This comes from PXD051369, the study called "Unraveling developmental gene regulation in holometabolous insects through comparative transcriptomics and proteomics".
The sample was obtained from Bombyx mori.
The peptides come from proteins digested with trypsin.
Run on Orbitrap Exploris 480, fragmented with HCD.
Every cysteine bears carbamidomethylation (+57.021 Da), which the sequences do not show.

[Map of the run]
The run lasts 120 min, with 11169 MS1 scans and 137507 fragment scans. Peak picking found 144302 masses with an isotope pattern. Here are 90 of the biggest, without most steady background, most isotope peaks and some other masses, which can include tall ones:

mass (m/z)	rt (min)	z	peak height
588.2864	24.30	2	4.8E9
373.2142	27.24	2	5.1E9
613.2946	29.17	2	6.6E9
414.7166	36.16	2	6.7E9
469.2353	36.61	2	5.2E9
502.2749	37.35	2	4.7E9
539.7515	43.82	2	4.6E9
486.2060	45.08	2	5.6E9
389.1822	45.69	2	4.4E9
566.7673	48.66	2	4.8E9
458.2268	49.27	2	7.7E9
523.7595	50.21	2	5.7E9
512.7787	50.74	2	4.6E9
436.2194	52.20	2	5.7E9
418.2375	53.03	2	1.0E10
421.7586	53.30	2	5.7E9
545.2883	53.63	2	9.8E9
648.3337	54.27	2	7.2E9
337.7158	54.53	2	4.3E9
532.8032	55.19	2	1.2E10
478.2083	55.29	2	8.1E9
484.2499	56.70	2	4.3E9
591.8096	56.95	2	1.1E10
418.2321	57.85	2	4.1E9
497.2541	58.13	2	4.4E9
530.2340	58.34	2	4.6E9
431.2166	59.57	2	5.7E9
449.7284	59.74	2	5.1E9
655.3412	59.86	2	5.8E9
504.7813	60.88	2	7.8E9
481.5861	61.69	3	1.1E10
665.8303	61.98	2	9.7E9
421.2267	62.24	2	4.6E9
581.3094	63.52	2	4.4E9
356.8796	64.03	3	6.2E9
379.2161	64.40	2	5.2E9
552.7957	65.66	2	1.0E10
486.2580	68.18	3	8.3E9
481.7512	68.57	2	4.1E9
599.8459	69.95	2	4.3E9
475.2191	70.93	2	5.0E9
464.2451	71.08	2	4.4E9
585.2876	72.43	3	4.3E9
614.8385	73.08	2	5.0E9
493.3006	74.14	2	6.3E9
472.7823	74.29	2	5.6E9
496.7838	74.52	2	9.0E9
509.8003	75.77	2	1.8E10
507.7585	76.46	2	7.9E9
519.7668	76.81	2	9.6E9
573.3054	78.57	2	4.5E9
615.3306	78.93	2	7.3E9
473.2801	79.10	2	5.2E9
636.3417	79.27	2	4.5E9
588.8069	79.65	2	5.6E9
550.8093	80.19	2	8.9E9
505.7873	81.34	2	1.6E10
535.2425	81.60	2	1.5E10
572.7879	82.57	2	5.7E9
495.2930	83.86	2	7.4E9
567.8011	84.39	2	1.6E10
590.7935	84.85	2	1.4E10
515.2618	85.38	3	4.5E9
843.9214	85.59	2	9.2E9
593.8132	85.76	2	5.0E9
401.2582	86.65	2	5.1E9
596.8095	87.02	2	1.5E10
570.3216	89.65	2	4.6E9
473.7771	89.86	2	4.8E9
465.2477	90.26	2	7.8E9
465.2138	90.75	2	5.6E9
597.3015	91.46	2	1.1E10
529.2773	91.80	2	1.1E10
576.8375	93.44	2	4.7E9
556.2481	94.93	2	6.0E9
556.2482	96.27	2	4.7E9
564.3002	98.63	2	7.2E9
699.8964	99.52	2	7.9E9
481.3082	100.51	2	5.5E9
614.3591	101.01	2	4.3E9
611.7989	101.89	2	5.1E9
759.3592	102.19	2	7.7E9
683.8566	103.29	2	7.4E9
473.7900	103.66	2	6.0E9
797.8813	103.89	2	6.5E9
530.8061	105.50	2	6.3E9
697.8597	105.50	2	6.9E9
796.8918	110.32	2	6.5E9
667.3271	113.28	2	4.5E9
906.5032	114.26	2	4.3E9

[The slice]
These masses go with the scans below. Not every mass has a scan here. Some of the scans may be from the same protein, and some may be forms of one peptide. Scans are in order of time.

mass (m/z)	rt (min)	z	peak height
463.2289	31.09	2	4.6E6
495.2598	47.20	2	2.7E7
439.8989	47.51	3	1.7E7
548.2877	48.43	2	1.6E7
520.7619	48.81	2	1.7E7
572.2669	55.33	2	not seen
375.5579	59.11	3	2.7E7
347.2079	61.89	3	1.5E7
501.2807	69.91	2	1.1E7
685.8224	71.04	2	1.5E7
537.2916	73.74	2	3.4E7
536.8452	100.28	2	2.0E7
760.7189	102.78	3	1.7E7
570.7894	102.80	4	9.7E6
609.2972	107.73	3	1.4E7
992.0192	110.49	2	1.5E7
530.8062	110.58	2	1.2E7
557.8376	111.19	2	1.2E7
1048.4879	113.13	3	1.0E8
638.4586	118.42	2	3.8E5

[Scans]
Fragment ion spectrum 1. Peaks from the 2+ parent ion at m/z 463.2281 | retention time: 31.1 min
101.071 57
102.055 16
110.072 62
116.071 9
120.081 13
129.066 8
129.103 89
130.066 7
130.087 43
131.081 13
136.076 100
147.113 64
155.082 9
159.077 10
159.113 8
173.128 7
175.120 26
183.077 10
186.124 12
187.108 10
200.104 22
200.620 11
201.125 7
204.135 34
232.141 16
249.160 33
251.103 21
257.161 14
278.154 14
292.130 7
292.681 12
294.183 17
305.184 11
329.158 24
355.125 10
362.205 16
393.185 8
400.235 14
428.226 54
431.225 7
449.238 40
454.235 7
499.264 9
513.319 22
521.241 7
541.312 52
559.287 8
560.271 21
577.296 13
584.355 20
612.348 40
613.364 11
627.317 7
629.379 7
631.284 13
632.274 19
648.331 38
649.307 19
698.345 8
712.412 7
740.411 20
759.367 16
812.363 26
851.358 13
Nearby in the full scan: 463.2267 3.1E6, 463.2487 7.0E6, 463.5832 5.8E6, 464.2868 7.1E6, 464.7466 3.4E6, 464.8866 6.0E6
Fragment matches:
147.113  y1 +K
278.154  y2 +M
393.185  y3 +D
521.241  y4 +Q
649.307  y5 +Q
812.363  y6 +Y
129.103  y1-H2O
130.087  y1-NH3
632.274  y5-NH3
249.160  a2
101.071  immonium Q
136.076  immonium Y
Best hit: LYQQDMK - firm
Protein: phospholipase A2 (A0A8R1WNI2)
Apparently also in the isolation window: GRDVIAQAQSGTGK/3 at m/z 463.25, with y2 204.135, y3 305.184, b3 329.158, y4 362.205, b4 428.226, y5 449.238, b5 541.312, y6 577.296, b6 612.348, y7 648.331, b7 740.411

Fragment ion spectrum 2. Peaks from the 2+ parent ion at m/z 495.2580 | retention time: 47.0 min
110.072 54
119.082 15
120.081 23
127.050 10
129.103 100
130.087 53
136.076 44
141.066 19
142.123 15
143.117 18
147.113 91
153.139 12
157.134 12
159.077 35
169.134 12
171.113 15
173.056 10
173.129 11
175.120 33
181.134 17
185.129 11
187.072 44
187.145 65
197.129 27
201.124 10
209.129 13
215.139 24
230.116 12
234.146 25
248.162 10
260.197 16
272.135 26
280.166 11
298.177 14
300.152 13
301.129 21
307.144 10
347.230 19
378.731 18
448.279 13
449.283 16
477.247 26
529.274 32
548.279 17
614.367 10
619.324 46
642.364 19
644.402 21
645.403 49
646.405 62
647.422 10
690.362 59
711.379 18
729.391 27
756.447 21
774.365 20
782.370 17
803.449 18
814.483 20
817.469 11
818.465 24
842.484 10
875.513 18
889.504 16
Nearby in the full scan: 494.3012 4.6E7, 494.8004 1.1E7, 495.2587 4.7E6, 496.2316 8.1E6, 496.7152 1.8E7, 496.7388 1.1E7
Fragment matches:
147.113  y1 +K
260.197  y2 +L
477.247  y4 +CG
619.324  y6 +AA
690.362  y7 +A
803.449  y8 +L
187.072  b2 +GE
129.103  y1-H2O
130.087  y1-NH3
159.077  a2
Best hit: GELAAACGLK - firm
Protein: phospholipase A2 (A0A8R1WNI2)

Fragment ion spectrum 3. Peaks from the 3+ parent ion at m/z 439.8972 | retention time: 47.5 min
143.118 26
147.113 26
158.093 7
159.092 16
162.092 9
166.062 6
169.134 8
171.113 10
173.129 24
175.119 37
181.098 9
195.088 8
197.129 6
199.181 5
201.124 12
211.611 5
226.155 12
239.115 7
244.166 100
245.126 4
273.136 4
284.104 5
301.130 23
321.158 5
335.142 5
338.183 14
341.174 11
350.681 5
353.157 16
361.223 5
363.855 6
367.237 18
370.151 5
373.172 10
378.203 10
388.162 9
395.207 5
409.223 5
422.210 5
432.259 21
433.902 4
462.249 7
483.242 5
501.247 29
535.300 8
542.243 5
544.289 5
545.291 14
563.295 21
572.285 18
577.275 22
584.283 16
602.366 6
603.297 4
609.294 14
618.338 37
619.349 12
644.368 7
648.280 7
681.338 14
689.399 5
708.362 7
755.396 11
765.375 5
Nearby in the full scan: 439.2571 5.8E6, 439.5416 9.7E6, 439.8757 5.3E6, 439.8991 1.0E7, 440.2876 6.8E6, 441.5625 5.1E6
Fragment matches:
175.119  y1 +R
361.223  y3 +VS
432.259  y4 +A
618.338  y5 +W
755.396  y6 +H
378.203  y6(2+)
195.088  b2 +HG
353.157  b4 +GT
563.295  b6 +PL
350.681  b7(2+) +H
572.285  b11(2+)
158.093  y1-NH3
245.126  y2-NH3
535.300  a6
159.092  immonium W
Best hit: HGGTPLHWAVSR - firm
Protein: phospholipase A2 (A0A8R1WNI2)

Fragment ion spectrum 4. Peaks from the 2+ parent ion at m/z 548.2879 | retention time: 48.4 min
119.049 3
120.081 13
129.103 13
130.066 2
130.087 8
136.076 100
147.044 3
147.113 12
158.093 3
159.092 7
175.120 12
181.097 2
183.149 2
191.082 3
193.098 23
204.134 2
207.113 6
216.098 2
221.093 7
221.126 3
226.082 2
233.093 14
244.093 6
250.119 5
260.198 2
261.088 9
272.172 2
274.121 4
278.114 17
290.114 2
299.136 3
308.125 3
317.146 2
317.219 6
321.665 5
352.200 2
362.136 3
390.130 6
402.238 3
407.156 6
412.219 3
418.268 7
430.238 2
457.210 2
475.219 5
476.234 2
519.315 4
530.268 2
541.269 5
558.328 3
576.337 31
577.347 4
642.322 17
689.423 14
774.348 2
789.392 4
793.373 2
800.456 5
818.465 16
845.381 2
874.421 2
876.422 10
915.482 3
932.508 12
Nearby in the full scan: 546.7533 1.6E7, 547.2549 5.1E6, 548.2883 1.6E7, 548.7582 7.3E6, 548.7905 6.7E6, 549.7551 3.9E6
Fragment matches:
147.113  y1 +K
260.198  y2 +I
317.219  y3 +G
418.268  y4 +T
519.315  y5 +T
576.337  y6 +G
689.423  y7 +L
818.465  y8 +E
932.508  y9 +N
278.114  b2 +YN
407.156  b3 +E
129.103  y1-H2O
130.087  y1-NH3
558.328  y6-H2O
800.456  y8-H2O
915.482  y9-NH3
261.088  b2-NH3
390.130  b3-NH3
250.119  a2
216.098  internal-NE-CO
226.082  internal-NE-H2O
244.093  internal-NE
317.146  internal-GTTG
136.076  immonium Y
Best hit: YNELGTTGIK - firm
Protein: NADP-dependent oxidoreductase domain-containing protein (A0A8R1WLH6)

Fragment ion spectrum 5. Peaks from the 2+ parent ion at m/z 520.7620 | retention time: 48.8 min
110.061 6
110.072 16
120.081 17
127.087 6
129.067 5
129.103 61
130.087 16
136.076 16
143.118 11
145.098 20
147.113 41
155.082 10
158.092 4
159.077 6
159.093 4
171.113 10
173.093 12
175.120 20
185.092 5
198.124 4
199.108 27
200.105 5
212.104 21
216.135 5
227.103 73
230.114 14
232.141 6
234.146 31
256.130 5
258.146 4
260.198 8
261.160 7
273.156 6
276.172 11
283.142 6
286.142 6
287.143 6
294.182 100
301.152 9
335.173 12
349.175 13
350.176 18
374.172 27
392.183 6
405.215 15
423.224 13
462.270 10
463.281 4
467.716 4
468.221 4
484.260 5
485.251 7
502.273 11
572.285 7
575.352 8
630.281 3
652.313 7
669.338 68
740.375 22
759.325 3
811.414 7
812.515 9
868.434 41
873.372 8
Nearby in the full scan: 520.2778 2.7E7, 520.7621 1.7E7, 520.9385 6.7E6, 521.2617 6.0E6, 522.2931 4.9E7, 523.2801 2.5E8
Fragment matches:
175.120  y1 +R
485.251  y3 +YF
572.285  y4 +S
669.338  y5 +P
335.173  y5(2+)
740.375  y6 +A
811.414  y7 +A
868.434  y8 +G
173.093  b2 +AT
230.114  b3 +G
301.152  b4 +A
158.092  y1-NH3
652.313  y5-NH3
155.082  b2-H2O
212.104  b3-H2O
283.142  b4-H2O
145.098  a2
273.156  a4
200.105  internal-GAA
256.130  internal-APS
120.081  immonium F
136.076  immonium Y
Best hit: ATGAAPSYFR - firm
Protein: phospholipase A2 (A0A8R1WNI2)

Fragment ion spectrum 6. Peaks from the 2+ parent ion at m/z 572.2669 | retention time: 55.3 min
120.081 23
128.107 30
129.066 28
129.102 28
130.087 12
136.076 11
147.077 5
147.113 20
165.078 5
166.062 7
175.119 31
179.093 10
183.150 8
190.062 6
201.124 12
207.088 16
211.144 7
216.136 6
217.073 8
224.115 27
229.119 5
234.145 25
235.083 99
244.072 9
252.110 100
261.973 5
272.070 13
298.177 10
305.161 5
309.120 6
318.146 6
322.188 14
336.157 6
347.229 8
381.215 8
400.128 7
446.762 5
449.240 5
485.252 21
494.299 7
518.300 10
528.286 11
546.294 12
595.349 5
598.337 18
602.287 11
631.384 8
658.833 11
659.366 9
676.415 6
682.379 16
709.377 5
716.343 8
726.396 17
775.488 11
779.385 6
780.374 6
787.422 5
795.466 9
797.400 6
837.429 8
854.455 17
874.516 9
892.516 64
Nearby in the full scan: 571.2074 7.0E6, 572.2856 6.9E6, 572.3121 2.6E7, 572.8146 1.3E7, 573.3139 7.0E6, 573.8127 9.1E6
Fragment matches:
175.119  y1 +R
322.188  y2 +F
485.252  y3 +Y
598.337  y4 +L
726.396  y5 +Q
854.455  y6 +Q
305.161  y2-NH3
837.429  y6-NH3
272.070  b2-H2O
400.128  b3-H2O
120.081  immonium F
136.076  immonium Y
Best hit: ECQQLYFR - firm
Protein: phospholipase A2 (A0A8R1WNI2)
Apparently also in the isolation window: NHPLSTFLSK/2 at m/z 572.31, with y1 147.113, y2 234.145, b2 252.110, y3 347.229, y4 494.299, y5 595.349, y6 682.379, y7 795.466, b7 797.400, y8 892.516

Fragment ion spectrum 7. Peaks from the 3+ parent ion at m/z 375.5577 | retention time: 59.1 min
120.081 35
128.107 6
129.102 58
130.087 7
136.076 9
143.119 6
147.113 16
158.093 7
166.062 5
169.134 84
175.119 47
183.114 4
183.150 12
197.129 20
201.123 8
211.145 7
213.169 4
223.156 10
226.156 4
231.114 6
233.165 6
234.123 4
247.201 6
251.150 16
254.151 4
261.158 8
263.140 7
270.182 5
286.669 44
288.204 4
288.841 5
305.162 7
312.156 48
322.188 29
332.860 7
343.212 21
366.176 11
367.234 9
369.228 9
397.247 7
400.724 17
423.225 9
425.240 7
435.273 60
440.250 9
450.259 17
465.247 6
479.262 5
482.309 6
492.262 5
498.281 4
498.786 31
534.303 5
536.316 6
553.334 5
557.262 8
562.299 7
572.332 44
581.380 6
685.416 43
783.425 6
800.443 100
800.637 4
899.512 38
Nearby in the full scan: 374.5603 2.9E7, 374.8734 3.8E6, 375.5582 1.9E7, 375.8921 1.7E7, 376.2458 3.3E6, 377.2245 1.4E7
Fragment matches:
175.119  y1 +R
322.188  y2 +F
435.273  y3 +I
572.332  y4 +H
286.669  y4(2+)
685.416  y5 +L
343.212  y5(2+)
800.443  y6 +D
400.724  y6(2+)
899.512  y7 +V
450.259  y7(2+)
498.786  y8(2+) +P
332.860  y8(3+)
226.156  b2 +KP
440.250  b4 +VD
553.334  b5 +L
158.093  y1-NH3
305.162  y2-NH3
423.225  b4-NH3
169.134  internal-PV-CO
197.129  internal-PV
223.156  internal-LH-CO
233.165  internal-IF-CO
251.150  internal-LH
261.158  internal-IF
312.156  internal-PVD
366.176  internal-DLH
425.240  internal-PVDL
465.247  internal-VDLH
479.262  internal-DLHI
562.299  internal-PVDLH
120.081  immonium F
Best hit: KPVDLHIFR - firm
Protein: phospholipase A2 (A0A8R1WNI2)

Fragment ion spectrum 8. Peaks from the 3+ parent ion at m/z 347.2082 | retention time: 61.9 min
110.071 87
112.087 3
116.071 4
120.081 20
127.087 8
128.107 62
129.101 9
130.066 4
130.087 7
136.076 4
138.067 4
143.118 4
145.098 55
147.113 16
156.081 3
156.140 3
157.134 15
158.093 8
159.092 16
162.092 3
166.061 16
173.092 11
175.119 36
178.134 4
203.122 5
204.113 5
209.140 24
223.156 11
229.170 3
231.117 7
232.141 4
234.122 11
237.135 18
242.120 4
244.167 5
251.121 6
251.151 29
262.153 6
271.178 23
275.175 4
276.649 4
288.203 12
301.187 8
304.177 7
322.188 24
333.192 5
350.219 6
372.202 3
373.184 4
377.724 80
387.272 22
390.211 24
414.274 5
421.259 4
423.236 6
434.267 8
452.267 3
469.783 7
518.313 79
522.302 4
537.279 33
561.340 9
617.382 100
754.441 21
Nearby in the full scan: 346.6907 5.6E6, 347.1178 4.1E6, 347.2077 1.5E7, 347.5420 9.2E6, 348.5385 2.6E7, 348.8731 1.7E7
Fragment matches:
175.119  y1 +R
288.203  y2 +L
387.272  y3 +V
518.313  y4 +M
617.382  y5 +V
754.441  y6 +H
377.724  y6(2+)
434.267  y7(2+) +L
469.783  y8(2+) +A
173.092  b2 +TA
423.236  b4 +LH
522.302  b5 +V
158.093  y1-NH3
271.178  y2-NH3
145.098  a2
203.122  internal-VM-CO
209.140  internal-HV-CO
223.156  internal-LH-CO
231.117  internal-VM
237.135  internal-HV
251.151  internal-LH
322.188  internal-ALH
350.219  internal-LHV
421.259  internal-ALHV
110.071  immonium H
112.087  immonium R-NH3
Best hit: TALHVMVLR - firm
Protein: phospholipase A2 (A0A8R1WNI2)

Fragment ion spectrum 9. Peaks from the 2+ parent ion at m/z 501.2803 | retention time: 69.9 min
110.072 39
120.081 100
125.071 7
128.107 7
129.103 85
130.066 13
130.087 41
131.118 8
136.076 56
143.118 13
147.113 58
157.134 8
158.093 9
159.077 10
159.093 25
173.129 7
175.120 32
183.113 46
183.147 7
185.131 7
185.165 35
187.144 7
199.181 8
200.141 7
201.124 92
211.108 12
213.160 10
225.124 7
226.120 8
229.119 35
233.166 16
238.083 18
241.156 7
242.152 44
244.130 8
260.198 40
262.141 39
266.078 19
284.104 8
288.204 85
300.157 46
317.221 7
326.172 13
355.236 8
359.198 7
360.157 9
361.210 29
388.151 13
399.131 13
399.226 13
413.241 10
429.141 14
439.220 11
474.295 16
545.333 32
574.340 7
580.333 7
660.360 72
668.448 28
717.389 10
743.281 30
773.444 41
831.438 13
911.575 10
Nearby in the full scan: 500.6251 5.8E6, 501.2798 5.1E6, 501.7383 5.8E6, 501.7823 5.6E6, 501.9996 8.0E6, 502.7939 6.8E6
Fragment matches:
147.113  y1 +K
262.141  y2 +D
361.210  y3 +V
474.295  y4 +L
545.333  y5 +A
660.360  y6 +D
773.444  y7 +I
229.119  b2 +EV
129.103  y1-H2O
130.087  y1-NH3
244.130  y2-H2O
211.108  b2-H2O
439.220  b4-H2O
201.124  a2
300.157  internal-IDA
399.226  internal-VIDA
413.241  internal-IDAL
Best hit: EVIDALVDK - firm
Protein: phospholipase A2 (A0A8R1WNI2)

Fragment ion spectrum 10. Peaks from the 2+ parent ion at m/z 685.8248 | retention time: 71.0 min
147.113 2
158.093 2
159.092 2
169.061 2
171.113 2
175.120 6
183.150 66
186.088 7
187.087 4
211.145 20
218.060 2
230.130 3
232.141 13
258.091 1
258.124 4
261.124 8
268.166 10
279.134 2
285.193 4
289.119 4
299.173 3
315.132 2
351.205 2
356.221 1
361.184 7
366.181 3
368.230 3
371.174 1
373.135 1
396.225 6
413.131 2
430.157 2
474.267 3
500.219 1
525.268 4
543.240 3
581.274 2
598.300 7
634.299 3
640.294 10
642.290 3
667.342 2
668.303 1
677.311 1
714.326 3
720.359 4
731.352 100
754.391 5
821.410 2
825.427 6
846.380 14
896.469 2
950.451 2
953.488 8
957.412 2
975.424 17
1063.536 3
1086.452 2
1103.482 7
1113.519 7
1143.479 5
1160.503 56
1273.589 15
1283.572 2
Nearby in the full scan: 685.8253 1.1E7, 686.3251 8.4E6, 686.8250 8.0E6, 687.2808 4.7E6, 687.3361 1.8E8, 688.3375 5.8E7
Fragment matches:
175.120  y1 +R
598.300  y4 +PYY
754.391  y6 +GV
825.427  y7 +A
896.469  y8 +A
953.488  y9 +G
1113.519  y10 +C
258.124  b2 +AW
158.093  y1-NH3
581.274  y4-NH3
230.130  a2
677.311  parent-NH3(2+)
159.092  immonium W
Best hit: AWCGAAGVPYYR - good
Protein: phospholipase A2 (A0A8R1WNI2)

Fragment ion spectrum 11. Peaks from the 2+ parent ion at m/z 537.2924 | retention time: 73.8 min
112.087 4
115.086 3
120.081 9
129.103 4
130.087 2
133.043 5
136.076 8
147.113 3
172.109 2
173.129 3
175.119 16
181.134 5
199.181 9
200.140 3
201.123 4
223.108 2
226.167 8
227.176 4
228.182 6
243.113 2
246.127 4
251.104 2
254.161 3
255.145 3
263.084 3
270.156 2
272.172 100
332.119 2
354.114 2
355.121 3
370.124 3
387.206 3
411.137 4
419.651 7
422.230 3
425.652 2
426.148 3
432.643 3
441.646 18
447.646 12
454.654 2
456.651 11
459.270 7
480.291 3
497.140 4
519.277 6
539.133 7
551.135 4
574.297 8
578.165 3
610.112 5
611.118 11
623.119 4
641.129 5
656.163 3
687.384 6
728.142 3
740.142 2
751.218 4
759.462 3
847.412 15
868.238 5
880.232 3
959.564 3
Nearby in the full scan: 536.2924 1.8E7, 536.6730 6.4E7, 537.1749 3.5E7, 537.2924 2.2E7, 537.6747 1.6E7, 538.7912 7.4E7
Fragment matches:
175.119  y1 +R
459.270  y5
574.297  y6 +D
687.384  y7 +L
847.412  y8 +C
227.176  b2 +LL
387.206  b3 +C
199.181  a2
112.087  immonium R-NH3
133.043  immonium C(cam)
Best hit: LLCLDGGGIR - firm
Protein: phospholipase A2 (A0A8R1WNI2)

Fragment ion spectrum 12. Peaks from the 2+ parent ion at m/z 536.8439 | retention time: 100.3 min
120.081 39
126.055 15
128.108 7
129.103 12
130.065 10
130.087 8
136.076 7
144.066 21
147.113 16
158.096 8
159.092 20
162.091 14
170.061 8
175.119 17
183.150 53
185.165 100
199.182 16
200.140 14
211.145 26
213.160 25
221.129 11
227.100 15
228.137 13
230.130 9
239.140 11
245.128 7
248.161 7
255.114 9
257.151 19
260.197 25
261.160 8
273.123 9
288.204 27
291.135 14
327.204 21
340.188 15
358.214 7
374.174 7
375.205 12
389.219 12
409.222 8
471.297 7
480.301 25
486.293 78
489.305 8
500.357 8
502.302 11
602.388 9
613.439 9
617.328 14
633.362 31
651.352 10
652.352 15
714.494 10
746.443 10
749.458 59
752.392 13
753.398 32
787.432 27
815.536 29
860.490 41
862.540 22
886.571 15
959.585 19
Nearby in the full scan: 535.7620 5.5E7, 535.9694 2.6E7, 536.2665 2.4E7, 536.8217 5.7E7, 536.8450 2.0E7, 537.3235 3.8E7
Fragment matches:
147.113  y1 +K
248.161  y2 +T
489.305  y4 +QI
602.388  y5 +I
749.458  y6 +F
862.540  y7 +I
959.585  y8 +P
480.301  y8(2+)
211.145  b2 +IP
471.297  b4 +IF
129.103  y1-H2O
130.087  y1-NH3
183.150  a2
358.214  internal-PIF
389.219  internal-FIQ
502.302  internal-IFIQ
120.081  immonium F
Best hit: IPIFIQITK - firm
Protein: phospholipase A2 (A0A8R1WNI2)
Apparently also in the isolation window: LVNLFPEIK/2 at m/z 536.82, with b2 213.160, y2 260.197, b3 327.204, y4 486.293, y5 633.362, y6 746.443, y7 860.490

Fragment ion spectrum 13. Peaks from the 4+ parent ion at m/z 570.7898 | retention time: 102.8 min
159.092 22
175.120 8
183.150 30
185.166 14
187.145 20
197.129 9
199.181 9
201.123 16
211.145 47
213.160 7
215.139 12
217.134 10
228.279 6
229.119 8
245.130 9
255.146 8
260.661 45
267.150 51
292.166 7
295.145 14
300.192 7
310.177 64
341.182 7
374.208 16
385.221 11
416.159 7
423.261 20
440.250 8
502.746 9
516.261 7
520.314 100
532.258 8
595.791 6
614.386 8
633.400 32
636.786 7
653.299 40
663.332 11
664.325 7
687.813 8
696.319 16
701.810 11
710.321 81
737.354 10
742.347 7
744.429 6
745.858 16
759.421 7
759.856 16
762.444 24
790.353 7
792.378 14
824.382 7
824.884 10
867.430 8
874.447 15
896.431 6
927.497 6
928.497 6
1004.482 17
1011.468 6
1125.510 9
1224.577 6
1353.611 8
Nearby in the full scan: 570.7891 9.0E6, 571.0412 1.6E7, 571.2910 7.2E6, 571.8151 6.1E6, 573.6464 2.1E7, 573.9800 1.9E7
Fragment matches:
310.177  y2 +YK
423.261  y3 +L
520.314  y4 +P
260.661  y4(2+)
633.400  y5 +L
762.444  y6 +E
295.145  b2 +FF
653.299  b5 +DKD
867.430  b7 +TL
1004.482  b8 +H
502.746  b8(2+)
595.791  b9(2+) +W
710.321  b11(2+) +DN
759.856  b12(2+) +V
824.382  b13(2+) +E
292.166  y2-H2O
744.429  y6-H2O
701.810  b11-NH3(2+)
267.150  a2
183.150  internal-LP-CO
187.145  internal-TL-CO
197.129  internal-TL-H2O
201.123  internal-VE-CO
211.145  internal-LP
215.139  internal-TL
229.119  internal-VE
374.208  internal-PLY
416.159  internal-WDN
159.092  immonium W
824.884  b13(2+) M+1
Best hit: FFDKDTLHWDNVELPLYK - firm
Protein: NADP-dependent oxidoreductase domain-containing protein (A0A8R1WLH6)

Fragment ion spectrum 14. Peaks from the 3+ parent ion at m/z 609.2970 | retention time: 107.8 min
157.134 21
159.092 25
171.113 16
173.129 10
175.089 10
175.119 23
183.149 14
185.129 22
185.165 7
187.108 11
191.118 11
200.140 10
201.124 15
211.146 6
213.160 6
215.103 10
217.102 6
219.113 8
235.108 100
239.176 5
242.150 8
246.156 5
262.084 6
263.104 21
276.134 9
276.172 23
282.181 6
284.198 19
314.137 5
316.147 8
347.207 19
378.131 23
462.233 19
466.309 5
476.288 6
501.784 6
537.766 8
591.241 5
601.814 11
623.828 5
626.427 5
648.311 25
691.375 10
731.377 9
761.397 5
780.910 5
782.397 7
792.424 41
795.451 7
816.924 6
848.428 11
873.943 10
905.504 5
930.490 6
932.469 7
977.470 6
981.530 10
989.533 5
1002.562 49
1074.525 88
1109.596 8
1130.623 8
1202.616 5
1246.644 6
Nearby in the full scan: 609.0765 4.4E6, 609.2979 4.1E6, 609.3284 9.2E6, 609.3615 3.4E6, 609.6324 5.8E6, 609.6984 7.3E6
Fragment matches:
175.119  y1 +R
246.156  y2 +A
347.207  y3 +T
462.233  y4 +D
648.311  y5 +W
761.397  y6 +L
848.428  y7 +S
977.470  y8 +E
1074.525  y9 +P
537.766  y9(2+)
1202.616  y10 +K
601.814  y10(2+)
782.397  y13(2+) +DVF
263.104  b2 +DF
378.131  b3 +D
316.147  y5-NH3(2+)
235.108  a2
173.129  internal-SL-CO
187.108  internal-DV-CO
201.124  internal-SL
215.103  internal-DV
276.172  internal-FK
314.137  internal-PES
159.092  immonium W
Best hit: DFDVFKPESLWDTAR - firm
Protein: phospholipase A2 (A0A8R1WNI2)
Apparently also in the isolation window: LAAFGLLDAVSQHQWGHELIAR/4 at m/z 608.83, with b2 185.129, y7 795.451, y8 981.530, y9 1109.596, y10 1246.644

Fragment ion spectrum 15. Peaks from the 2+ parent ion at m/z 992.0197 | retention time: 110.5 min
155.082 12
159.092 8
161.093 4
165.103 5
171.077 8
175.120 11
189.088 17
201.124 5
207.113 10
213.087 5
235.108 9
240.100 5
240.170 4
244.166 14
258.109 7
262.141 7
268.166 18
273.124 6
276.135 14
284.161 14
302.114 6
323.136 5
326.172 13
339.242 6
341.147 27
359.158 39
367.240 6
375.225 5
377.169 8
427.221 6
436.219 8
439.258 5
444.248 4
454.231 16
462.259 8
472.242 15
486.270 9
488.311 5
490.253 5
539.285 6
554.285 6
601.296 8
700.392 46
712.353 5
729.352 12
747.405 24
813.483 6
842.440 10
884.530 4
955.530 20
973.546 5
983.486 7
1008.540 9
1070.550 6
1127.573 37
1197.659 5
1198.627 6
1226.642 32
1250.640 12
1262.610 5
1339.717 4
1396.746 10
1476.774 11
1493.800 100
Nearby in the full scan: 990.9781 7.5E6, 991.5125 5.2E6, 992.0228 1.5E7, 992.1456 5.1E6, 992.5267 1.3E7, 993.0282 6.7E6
Fragment matches:
244.166  y2 +PK
486.270  y4 +NQ
601.296  y5 +D
729.352  y6 +Q
842.440  y7 +L
955.530  y8 +L
1070.550  y9 +D
1127.573  y10 +G
1226.642  y11 +V
1339.717  y12 +I
1396.746  y13 +G
1493.800  y14 +P
747.405  y14(2+)
189.088  b2 +ST
377.169  b4 +ST
490.253  b5 +L
1476.774  y14-NH3
171.077  b2-H2O
258.109  b3-H2O
359.158  b4-H2O
472.242  b5-H2O
161.093  a2
462.259  a5
155.082  internal-PG
268.166  internal-LPG
539.285  internal-PGIVGD
Best hit: STSTLPGIVGDLLQDNQPK - good
Protein: phospholipase A2 (A0A8R1WNI2)

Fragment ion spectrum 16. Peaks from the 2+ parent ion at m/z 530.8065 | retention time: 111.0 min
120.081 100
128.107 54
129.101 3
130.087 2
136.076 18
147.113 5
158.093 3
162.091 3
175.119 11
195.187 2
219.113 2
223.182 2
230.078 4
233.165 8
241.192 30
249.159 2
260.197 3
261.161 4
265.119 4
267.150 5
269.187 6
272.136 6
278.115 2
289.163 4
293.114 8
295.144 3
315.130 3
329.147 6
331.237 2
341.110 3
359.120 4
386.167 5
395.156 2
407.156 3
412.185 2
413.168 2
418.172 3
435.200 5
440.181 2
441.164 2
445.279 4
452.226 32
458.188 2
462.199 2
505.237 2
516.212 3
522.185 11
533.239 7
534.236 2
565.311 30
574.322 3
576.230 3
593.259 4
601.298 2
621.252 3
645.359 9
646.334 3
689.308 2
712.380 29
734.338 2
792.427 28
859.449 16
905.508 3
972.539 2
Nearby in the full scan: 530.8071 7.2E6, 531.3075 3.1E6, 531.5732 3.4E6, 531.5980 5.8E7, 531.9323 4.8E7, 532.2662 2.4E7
Fragment matches: none made
Best hit: none found
Several fragments fit a peptide of similar m/z: YENDVLFFIYNR/3 at m/z 531.60, with y1 175.119, y2 289.163, b2 293.114, b3 407.156, y3 452.226, b4 522.185, y4 565.311, b5 621.252, y5 712.380, b6 734.338, y6 859.449

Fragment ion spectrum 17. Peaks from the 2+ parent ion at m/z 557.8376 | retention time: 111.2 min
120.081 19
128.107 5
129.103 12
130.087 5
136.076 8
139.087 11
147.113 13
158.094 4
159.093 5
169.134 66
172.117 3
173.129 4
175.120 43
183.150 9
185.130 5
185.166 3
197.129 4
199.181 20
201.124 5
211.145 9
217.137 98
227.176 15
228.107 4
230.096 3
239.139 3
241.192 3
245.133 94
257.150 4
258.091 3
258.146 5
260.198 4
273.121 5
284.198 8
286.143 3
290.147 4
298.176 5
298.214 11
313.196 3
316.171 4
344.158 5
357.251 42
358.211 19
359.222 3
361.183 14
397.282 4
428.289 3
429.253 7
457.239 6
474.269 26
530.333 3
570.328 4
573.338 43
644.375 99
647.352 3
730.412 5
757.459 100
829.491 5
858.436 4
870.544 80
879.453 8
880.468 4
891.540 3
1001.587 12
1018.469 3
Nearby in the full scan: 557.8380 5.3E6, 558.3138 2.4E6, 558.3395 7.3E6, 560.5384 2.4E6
Fragment matches:
175.120  y1 +R
290.147  y2 +D
361.183  y3 +A
474.269  y4 +L
573.338  y5 +V
644.375  y6 +A
757.459  y7 +L
870.544  y8 +I
1001.587  y9 +M
245.133  b2 +LM
158.094  y1-NH3
273.121  y2-NH3
344.158  y3-NH3
457.239  y4-NH3
217.137  a2
185.130  internal-LA
199.181  internal-IL-CO
227.176  internal-IL
284.198  internal-LAV
298.214  internal-ILA
397.282  internal-ILAV
429.253  internal-MILA
Best hit: LMILAVLADR - firm
Protein: phospholipase A2 (A0A8R1WNI2)

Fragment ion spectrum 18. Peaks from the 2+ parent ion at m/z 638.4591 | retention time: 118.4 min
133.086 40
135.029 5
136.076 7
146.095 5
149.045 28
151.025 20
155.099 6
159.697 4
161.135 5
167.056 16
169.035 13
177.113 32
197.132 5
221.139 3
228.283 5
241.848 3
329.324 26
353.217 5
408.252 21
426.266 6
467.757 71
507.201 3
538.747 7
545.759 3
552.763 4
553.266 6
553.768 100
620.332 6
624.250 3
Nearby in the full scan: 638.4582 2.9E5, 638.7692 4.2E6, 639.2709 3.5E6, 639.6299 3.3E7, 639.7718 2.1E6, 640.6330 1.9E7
Fragment matches: none made
Best hit: no peptide assigned

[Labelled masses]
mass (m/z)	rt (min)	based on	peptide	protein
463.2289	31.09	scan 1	LYQQDMK	phospholipase A2 (A0A8R1WNI2)
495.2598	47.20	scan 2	GELAAACGLK	phospholipase A2 (A0A8R1WNI2)
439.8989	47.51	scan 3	HGGTPLHWAVSR	phospholipase A2 (A0A8R1WNI2)
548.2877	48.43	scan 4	YNELGTTGIK	NADP-dependent oxidoreductase domain-containing protein (A0A8R1WLH6)
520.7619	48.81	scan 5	ATGAAPSYFR	phospholipase A2 (A0A8R1WNI2)
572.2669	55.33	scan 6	ECQQLYFR	phospholipase A2 (A0A8R1WNI2)
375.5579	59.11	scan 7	KPVDLHIFR	phospholipase A2 (A0A8R1WNI2)
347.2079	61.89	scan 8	TALHVMVLR	phospholipase A2 (A0A8R1WNI2)
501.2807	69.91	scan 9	EVIDALVDK	phospholipase A2 (A0A8R1WNI2)
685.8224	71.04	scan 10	AWCGAAGVPYYR	phospholipase A2 (A0A8R1WNI2)
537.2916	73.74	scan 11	LLCLDGGGIR	phospholipase A2 (A0A8R1WNI2)
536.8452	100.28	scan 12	IPIFIQITK	phospholipase A2 (A0A8R1WNI2)
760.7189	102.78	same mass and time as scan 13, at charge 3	FFDKDTLHWDNVELPLYK	NADP-dependent oxidoreductase domain-containing protein (A0A8R1WLH6)
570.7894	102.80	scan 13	FFDKDTLHWDNVELPLYK	NADP-dependent oxidoreductase domain-containing protein (A0A8R1WLH6)
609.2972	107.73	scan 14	DFDVFKPESLWDTAR	phospholipase A2 (A0A8R1WNI2)
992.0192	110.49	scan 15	STSTLPGIVGDLLQDNQPK	phospholipase A2 (A0A8R1WNI2)
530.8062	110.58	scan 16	not assigned	-
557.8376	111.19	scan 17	LMILAVLADR	phospholipase A2 (A0A8R1WNI2)
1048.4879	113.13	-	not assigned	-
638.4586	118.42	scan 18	not assigned	-

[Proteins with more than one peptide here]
- Scans 1, 2, 3, 5, 6, 7, 8, 9, 10, 11, 12, 14, 15 and 17: 14 peptides of phospholipase A2 (A0A8R1WNI2). These scans cover residues 96-104, 256-302, 315-323, 466-475, 522-529, 568-586, 631-640, 676-685, 702-716 and 745-756 of its 808 residues.
- Scans 4 and 13: 2 peptides of NADP-dependent oxidoreductase domain-containing protein (A0A8R1WLH6). These scans cover residues 3-12 and 302-319 of its 328 residues.